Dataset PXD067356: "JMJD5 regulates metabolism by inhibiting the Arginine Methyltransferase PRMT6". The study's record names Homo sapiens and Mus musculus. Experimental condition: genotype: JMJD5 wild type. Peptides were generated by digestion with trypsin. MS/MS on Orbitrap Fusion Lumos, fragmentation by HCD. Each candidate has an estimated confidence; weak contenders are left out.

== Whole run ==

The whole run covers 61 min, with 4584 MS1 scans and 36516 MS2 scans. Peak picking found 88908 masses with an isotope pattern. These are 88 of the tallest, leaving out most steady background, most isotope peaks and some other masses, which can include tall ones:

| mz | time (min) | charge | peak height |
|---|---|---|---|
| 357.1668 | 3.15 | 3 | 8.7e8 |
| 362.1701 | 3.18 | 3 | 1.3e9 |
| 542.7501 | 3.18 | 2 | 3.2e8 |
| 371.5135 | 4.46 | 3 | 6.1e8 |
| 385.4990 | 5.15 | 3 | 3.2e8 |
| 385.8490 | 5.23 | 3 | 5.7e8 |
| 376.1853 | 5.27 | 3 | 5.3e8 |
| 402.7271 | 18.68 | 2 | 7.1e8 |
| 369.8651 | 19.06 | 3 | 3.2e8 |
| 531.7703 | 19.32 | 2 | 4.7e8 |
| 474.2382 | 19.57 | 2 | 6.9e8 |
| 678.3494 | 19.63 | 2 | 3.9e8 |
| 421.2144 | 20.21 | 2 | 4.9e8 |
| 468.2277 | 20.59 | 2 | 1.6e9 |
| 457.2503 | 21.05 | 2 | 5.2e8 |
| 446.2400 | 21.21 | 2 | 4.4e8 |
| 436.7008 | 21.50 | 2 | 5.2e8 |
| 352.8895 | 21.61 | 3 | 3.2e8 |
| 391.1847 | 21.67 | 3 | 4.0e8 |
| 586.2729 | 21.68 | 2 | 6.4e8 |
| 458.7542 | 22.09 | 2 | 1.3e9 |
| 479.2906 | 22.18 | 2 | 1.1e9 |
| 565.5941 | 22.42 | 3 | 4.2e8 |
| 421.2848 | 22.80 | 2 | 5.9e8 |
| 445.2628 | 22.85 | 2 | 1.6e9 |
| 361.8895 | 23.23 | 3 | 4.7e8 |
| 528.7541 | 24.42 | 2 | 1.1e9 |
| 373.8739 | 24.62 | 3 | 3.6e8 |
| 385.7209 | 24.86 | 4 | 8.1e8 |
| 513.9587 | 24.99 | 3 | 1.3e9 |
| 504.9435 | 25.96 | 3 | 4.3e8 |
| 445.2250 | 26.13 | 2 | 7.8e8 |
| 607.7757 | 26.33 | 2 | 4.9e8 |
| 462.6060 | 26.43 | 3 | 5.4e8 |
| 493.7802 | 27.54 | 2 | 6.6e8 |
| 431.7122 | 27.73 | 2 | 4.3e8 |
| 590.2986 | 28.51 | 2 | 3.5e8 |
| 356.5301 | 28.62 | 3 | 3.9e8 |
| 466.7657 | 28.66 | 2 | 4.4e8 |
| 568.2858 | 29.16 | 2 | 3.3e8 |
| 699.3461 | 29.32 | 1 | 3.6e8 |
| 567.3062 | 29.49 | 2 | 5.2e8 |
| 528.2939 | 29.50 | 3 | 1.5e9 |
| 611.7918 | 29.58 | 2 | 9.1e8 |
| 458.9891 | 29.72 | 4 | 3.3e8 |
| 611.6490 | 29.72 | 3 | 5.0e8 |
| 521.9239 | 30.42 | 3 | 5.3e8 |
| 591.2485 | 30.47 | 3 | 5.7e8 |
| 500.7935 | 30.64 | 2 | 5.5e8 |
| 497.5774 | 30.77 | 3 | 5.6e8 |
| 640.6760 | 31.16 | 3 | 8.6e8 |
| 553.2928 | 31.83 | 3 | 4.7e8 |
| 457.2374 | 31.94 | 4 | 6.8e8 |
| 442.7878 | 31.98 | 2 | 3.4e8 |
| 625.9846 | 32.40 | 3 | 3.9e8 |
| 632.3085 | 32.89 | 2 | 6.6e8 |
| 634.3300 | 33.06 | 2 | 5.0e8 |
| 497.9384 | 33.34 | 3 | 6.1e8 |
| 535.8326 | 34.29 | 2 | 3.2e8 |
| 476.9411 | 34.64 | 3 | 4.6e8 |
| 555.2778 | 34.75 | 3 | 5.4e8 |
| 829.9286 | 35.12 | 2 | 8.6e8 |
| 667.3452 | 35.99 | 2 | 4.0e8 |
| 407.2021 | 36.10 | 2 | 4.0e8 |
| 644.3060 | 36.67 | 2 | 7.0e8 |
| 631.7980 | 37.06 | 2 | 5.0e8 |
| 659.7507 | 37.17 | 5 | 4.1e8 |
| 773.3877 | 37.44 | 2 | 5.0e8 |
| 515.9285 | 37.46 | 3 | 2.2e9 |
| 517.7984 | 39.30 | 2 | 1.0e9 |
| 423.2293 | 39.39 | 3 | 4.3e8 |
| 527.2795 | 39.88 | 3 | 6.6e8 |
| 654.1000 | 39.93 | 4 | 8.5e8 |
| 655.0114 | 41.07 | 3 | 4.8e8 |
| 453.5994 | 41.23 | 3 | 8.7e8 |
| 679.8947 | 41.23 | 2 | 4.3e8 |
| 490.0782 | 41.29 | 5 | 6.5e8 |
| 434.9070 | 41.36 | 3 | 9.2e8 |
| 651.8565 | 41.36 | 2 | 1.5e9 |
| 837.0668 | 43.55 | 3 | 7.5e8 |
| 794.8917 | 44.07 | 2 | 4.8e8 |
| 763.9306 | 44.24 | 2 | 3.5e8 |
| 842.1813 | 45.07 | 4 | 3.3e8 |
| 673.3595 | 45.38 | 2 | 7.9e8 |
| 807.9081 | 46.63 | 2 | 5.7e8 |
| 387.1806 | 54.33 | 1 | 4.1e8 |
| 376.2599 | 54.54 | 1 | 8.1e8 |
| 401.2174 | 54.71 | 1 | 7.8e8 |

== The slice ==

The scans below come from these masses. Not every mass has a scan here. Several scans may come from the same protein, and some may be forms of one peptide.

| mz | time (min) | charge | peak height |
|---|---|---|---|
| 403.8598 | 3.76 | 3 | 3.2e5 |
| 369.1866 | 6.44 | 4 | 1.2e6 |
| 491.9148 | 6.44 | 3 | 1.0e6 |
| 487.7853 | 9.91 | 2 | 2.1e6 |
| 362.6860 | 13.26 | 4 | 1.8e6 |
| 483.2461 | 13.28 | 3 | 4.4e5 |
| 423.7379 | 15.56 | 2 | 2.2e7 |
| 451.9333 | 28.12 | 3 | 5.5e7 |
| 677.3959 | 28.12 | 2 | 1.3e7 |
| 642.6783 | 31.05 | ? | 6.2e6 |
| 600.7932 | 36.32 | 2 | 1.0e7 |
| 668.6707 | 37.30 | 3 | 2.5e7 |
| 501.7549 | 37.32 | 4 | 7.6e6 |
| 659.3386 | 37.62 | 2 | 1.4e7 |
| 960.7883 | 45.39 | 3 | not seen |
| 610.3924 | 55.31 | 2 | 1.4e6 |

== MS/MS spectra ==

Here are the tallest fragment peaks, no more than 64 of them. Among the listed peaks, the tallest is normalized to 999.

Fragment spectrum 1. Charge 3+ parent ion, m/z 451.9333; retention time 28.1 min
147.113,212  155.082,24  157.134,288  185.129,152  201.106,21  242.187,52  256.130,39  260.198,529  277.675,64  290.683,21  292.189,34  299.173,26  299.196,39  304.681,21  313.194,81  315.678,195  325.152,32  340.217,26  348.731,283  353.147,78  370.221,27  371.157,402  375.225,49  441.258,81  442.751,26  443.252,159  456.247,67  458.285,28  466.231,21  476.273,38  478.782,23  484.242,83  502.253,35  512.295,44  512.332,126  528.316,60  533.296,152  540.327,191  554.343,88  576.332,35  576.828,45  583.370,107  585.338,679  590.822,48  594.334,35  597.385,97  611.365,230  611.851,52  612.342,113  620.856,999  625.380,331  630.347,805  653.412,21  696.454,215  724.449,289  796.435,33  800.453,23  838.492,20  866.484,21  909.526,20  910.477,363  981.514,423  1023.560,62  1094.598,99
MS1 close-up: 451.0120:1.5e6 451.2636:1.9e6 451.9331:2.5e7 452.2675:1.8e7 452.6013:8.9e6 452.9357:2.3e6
Plausible peptides:
#1 LANVRAVPGTDLK [confident, 99%]
Peak identities: y12^2 (620.856), y6 (630.347), y11^2 (585.338), y2 (260.198), internal PGTD (371.157), b6 (625.380), b7 (724.449), a2 (157.134), a7 (696.454), y1 (147.113), y6^2 (315.678), y5 (533.296), b2 (185.129), y6-H2O (612.342), b11 (1094.598), a6 (597.385), b5 (554.343), internal PGTDL (484.242), internal ANVR (441.258), b6^2 (313.194), b5^2 (277.675), y10^2 (528.316), y2-H2O (242.187), y12-H2O^2 (611.851), y3 (375.225), y11-NH3^2 (576.828), internal PGT (256.130), y4 (476.273), y11-H2O^2 (576.332), internal NVR (370.221), b3 (299.173), internal PG (155.082), y9^2 (478.782), y8 (800.453), b6-NH3^2 (304.681)

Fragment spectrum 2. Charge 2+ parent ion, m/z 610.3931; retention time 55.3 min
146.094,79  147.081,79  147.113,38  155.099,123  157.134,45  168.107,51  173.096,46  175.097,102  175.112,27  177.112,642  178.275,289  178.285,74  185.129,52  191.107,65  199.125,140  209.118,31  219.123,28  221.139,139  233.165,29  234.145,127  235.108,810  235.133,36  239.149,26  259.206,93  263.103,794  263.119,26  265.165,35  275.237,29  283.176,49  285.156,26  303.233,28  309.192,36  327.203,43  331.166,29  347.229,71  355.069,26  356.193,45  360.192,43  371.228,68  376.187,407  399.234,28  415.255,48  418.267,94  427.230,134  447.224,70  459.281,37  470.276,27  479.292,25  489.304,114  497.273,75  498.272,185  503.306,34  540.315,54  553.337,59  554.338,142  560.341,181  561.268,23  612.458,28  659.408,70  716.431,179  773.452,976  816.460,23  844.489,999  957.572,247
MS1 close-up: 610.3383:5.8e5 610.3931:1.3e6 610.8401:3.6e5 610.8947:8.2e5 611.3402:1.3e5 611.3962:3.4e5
Plausible peptides: unassigned
Part of the spectrum fits: DFLAGGVAAAISK (2+), giving y1 (147.113), y2 (234.145), b2 (263.103), y3 (347.229), b3 (376.187), y4 (418.267), b4 (447.224), y5 (489.304), y6 (560.341), b6 (561.268), y7 (659.408), y8 (716.431), y9 (773.452), y10 (844.489), y11 (957.572)

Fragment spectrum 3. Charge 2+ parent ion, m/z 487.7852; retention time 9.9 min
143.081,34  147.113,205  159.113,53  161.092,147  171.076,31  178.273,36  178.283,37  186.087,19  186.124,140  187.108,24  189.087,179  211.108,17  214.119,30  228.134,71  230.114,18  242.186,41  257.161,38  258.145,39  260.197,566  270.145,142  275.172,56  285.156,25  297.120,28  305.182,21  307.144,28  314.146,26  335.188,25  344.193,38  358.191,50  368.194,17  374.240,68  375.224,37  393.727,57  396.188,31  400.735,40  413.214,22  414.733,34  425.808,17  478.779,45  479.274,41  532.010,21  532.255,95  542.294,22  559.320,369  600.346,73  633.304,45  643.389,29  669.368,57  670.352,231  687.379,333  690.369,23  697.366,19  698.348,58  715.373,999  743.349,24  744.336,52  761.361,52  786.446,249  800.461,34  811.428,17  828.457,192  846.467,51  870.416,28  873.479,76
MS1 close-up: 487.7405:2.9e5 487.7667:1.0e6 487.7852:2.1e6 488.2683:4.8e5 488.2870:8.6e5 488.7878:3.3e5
Plausible peptides:
#1 KRSVEDLK [confident, 98%]
Peak identities: b6 (715.373), y2 (260.197), y1 (147.113), b7 (828.457), b5 (600.346), b6-NH3 (698.348), internal SV-CO (159.113), y7 (846.467), b6^2 (358.191), prec-H2O^2 (478.779), prec-NH3^2 (479.274), y2-H2O (242.186), y3 (375.224), a7 (800.461), b7^2 (414.733), internal SV (187.108), y6 (690.369), b6-H2O (697.366), b7-NH3 (811.428)
Probably co-isolated: TSVQGQVQK (2+), giving b2 (189.087), y2 (275.172), y3 (374.240), y5 (559.320), y6 (687.379), y7 (786.446), y8 (873.479)

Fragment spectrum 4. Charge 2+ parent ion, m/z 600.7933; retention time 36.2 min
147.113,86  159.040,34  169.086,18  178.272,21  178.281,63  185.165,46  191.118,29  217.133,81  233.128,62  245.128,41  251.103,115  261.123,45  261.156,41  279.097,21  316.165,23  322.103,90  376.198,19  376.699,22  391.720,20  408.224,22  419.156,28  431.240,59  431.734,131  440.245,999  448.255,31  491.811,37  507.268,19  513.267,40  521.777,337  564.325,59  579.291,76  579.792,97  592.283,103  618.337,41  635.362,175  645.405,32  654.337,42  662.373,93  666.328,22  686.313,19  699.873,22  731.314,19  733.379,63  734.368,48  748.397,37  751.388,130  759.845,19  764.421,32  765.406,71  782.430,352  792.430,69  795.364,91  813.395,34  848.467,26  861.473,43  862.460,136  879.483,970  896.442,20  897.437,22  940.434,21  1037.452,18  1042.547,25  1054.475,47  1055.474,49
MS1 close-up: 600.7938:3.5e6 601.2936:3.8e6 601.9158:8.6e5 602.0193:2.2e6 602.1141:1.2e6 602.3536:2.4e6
Plausible peptides:
#1 [Carbamyl]-DYPFARFNK [fairly confident, 90%]
Peak identities: y7^2 (440.245), y7 (879.483), y6 (782.430), y8^2 (521.777), y5 (635.362), y7-NH3 (862.460), y7-NH3^2 (431.734), prec-NH3^2 (592.283), b2 (322.103), y1 (147.113), internal PF-CO (217.133), y6-NH3 (765.406), internal PFARFN (733.379), internal YP-CO (233.128), y4 (564.325), b8+i (1055.474), b8 (1054.475), internal YP (261.123), y2 (261.156), internal PF (245.128), y5-NH3 (618.337), y8-NH3^2 (513.267), b1 (159.040), b3 (419.156), y8 (1042.547), internal PFA (316.165), y3 (408.224), b7 (940.434), y6^2 (391.720), b8-NH3 (1037.452)

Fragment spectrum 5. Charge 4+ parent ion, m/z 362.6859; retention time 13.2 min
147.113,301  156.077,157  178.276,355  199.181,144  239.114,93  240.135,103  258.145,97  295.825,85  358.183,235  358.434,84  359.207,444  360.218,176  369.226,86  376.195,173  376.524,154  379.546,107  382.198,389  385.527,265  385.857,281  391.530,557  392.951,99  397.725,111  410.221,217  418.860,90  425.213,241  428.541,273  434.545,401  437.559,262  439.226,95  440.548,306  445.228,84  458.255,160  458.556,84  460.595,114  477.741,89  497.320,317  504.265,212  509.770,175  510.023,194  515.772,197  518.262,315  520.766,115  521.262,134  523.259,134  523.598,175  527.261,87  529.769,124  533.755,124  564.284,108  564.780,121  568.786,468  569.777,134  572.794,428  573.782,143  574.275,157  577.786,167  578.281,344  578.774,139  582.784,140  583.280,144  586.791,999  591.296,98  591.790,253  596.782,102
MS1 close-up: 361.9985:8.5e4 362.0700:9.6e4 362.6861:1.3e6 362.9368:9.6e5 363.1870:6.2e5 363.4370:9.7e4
Plausible peptides:
#1 HTRLFRC[Carbamidomethyl]SNEK [fairly confident, 95%]
Peak identities: b9^2 (586.791), b9^3 (391.530), b10^3 (434.545), b9-NH3^2 (578.281), y1 (147.113), y10^3 (437.559), prec-H2O^4 (358.183), b9-H2O^2 (577.786), b8^2 (529.769), b8-H2O^2 (520.766), b6-NH3^2 (397.725), y2-H2O (258.145), b2 (239.114), b7-NH3^2 (477.741), y8^2 (527.261), prec-NH3^4 (358.434)

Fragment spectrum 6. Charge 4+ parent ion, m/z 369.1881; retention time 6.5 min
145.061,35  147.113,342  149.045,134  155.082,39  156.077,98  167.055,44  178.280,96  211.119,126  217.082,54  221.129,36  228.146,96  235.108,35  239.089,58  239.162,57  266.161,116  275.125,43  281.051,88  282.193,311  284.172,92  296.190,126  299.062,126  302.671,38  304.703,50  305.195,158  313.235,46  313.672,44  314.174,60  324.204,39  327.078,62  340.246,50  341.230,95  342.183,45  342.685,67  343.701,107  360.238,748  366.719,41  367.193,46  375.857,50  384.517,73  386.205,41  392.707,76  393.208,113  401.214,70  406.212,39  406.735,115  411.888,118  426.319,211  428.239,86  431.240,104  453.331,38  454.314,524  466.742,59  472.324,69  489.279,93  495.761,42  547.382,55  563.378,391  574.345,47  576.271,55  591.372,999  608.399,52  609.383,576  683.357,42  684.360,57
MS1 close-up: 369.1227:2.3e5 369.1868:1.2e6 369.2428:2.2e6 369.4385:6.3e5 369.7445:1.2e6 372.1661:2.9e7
Plausible peptides:
#1 KQEESADARAPSGK [fairly confident, 90%]
Peak identities: y1 (147.113), y7^2 (343.701), y8-NH3^2 (392.707), y8^2 (401.214), b3 (386.205), y5-H2O^2 (221.129)

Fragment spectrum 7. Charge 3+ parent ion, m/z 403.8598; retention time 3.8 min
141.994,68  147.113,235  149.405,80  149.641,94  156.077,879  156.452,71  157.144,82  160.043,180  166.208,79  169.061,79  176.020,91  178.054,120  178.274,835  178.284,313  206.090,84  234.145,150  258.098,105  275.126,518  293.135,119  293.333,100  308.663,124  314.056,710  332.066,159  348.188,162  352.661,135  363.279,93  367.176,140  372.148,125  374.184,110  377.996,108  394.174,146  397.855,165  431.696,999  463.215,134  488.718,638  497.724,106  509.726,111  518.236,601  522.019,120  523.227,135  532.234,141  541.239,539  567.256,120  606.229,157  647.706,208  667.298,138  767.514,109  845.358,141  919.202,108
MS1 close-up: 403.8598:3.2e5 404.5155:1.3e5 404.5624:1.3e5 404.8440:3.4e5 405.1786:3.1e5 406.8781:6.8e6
Plausible peptides:
#1 ERSRSMDNSK [fairly confident, 85%]
#2 something unlisted [doubtful, 15%]
Peak identities: b7^2 (431.696), b8^2 (488.718), y1 (147.113), prec-H2O^3 (397.855), y3 (348.188), y2 (234.145), b7-NH3 (845.358), b9^2 (532.234), b9-H2O^2 (523.227), y4 (463.215), b5^2 (308.663), b6^2 (374.184)

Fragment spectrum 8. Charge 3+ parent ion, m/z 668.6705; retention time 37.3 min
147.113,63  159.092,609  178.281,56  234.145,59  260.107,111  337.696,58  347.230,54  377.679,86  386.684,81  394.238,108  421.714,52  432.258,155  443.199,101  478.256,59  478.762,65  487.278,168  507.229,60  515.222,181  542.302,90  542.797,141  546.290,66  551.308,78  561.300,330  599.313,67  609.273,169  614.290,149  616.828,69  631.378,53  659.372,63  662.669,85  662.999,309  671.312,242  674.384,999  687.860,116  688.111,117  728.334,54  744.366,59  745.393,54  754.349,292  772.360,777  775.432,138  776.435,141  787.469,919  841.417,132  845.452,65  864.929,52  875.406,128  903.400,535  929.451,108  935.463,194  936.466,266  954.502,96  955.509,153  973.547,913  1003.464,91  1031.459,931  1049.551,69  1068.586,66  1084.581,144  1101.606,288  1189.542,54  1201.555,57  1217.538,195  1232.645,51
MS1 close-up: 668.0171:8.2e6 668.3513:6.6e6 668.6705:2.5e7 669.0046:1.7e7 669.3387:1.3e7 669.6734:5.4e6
Plausible peptides:
#1 NREDVGTMQWLLEREK [confident, 99%]
Peak identities: y5 (674.384), b9 (1031.459), y6 (787.469), y7 (973.547), b7 (772.360), imm(W) (159.092), b8 (903.400), y4 (561.300), prec-NH3^3 (662.999), b7-H2O (754.349), y8 (1101.606), b6 (671.312), b10 (1217.538), b4 (515.222), b10^2 (609.273), y7^2 (487.278), y3 (432.258), b5 (614.290), y8-NH3 (1084.581), y8-NH3^2 (542.797), a8 (875.406), internal MQ (260.107), y6^2 (394.238), b15^2 (929.451), b8-H2O^2 (443.199), a9 (1003.464), y8-H2O^2 (542.302), b7-H2O^2 (377.679), prec-H2O^3 (662.669), b7^2 (386.684), y8^2 (551.308), y9^2 (616.828), y7-NH3^2 (478.762), y1 (147.113), b9-H2O^2 (507.229), a7 (744.366), y5^2 (337.696), y12^2 (745.393), a10 (1189.542), b14^2 (864.929), y9 (1232.645)
Probably co-isolated: KNENLQNLLC[Carbamidomethyl]GSGAGVISK (3+), giving y2 (234.145), y3 (347.230), b5 (599.313), y7 (631.378), y9 (775.432), b7 (841.417), y10 (935.463), b8 (954.502)

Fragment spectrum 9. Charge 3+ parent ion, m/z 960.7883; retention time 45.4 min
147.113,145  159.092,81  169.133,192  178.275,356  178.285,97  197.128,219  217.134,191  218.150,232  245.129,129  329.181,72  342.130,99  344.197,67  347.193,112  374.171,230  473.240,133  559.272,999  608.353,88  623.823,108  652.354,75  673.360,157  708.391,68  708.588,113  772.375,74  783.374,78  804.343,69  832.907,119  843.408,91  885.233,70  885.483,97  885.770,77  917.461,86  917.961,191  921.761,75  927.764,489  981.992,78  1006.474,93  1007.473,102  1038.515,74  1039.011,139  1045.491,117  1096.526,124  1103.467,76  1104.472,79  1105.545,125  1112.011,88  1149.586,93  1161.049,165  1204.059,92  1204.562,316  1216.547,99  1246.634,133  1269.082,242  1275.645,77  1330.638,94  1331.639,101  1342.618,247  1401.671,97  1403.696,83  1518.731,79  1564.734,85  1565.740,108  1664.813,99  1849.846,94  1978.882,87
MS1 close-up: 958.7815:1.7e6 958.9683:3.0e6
Plausible peptides:
#1 VPFESEDNQGIVYAWVGRASDPDEAK as its M+1 isotope [leaning, 80%]
#2 VPFESEDN[Deamidated]QGIVYAWVGRASDPDEAK [doubtful, 10%]
#3 VPFESEDNQ[Deamidated]GIVYAWVGRASDPDEAK [doubtful, 10%]
Peak identities under the best match: y5 (559.272), y22^2+i (1204.562), y2 (218.150), internal PFE (374.171), b2 (197.128), a2 (169.133), y17^2+i (917.961), b21^2 (1161.049), y1 (147.113), y19^2+i (1039.011), b4 (473.240), y10 (1045.491), y3 (347.193), y14+i (1565.740), y12+i (1331.639), b11 (1216.547), internal PDE (342.130), y13 (1401.671), y12 (1330.638), y22^2 (1204.059), y17^2 (917.461), y14 (1564.734), imm(W) (159.092), b10+i (1104.472), b10 (1103.467), y19^2 (1038.515), y3-H2O (329.181), b7 (804.343), b3 (344.197)

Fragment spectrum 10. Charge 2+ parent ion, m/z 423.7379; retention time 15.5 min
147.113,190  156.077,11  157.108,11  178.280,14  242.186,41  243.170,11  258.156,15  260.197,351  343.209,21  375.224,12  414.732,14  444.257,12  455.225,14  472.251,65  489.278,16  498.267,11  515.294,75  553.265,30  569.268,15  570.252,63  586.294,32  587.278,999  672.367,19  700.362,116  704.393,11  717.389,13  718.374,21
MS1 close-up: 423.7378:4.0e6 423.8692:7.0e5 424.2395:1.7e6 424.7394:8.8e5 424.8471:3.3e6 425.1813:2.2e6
Against scan 3, the neutral mass is about 128.09 Da lighter. The peaks in common include scan 3's y1, y2 and y3. Moved by the same mass: that scan's b5 to 472.251 (b4 here), b6 to 587.278 (b5 here), b7 to 700.362 (b6 here).
Plausible peptides:
#1 RSVEDLK [confident, 99%]
Peak identities: b5 (587.278), y2 (260.197), y1 (147.113), b6 (700.362), b4 (472.251), b5-NH3 (570.252), y2-H2O (242.186), b3 (343.209), a6 (672.367), b5-H2O (569.268), prec-H2O^2 (414.732), b4-NH3 (455.225), y3 (375.224), a4 (444.257), y2-NH3 (243.170)

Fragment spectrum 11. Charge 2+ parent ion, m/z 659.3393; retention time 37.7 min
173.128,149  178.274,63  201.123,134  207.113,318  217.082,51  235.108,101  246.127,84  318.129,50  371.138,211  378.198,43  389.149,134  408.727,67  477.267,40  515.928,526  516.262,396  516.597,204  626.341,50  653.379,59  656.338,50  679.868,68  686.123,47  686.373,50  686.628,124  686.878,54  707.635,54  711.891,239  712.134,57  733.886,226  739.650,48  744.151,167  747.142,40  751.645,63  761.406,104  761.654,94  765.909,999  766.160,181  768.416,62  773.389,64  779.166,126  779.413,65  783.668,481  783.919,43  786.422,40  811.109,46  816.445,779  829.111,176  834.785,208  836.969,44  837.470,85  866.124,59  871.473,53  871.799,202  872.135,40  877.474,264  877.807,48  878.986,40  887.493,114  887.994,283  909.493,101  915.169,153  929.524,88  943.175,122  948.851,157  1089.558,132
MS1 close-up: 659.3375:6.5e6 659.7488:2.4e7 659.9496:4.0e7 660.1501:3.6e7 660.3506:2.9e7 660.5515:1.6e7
Plausible peptides:
#1 EVC[Carbamidomethyl]IPEIVSGSK [fairly confident, 90%]
Peak identities: y8 (816.445), b3-H2O (371.138), a2 (201.123), b3 (389.149), y10 (1089.558), y9 (929.524), y8^2 (408.727), y4 (378.198), y5 (477.267)

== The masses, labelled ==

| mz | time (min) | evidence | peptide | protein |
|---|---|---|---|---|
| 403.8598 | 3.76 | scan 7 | ERSRSMDNSK | STOX2 |
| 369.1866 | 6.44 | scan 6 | KQEESADARAPSGK | FLII |
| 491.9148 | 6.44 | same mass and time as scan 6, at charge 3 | KQEESADARAPSGK | FLII |
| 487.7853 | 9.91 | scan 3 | KRSVEDLK | DMAP1 |
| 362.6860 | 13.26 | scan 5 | HTRLFRC[Carbamidomethyl]SNEK | FLII |
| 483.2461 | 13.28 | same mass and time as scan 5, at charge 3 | HTRLFRC[Carbamidomethyl]SNEK | FLII |
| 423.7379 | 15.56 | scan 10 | RSVEDLK | DMAP1 |
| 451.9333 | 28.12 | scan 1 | LANVRAVPGTDLK | DMAP1 |
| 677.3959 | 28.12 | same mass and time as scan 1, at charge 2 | LANVRAVPGTDLK | DMAP1 |
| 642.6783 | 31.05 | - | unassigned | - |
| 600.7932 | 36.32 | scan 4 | [Carbamyl]-DYPFARFNK | DMAP1 |
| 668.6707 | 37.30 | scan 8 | NREDVGTMQWLLEREK | STOX2 |
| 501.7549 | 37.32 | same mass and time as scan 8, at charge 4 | NREDVGTMQWLLEREK | STOX2 |
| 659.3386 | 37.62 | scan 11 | EVC[Carbamidomethyl]IPEIVSGSK | STOX2 |
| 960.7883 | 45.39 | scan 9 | VPFESEDNQGIVYAWVGRASDPDEAK as its M+1 isotope (uncertain) | FLII |
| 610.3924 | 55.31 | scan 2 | unassigned | - |

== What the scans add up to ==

- Scans 1, 3, 4 and 10: 4 peptides of DNA methyltransferase 1-associated protein 1 (DMAP1, Q9NPF5). These scans cover residues 123-131, 185-192 and 202-214 of its 467 residues.
- Scans 5, 6 and 9: 3 peptides of Protein flightless-1 homolog (FLII, Q13045). These scans cover residues 459-472, 1090-1115 and 1163-1173 of its 1269 residues.
- Scans 7, 8 and 11: 3 peptides of Storkhead-box protein 2 (STOX2, Q9P2F5). These scans cover residues 489-498, 553-564 and 795-810 of its 926 residues.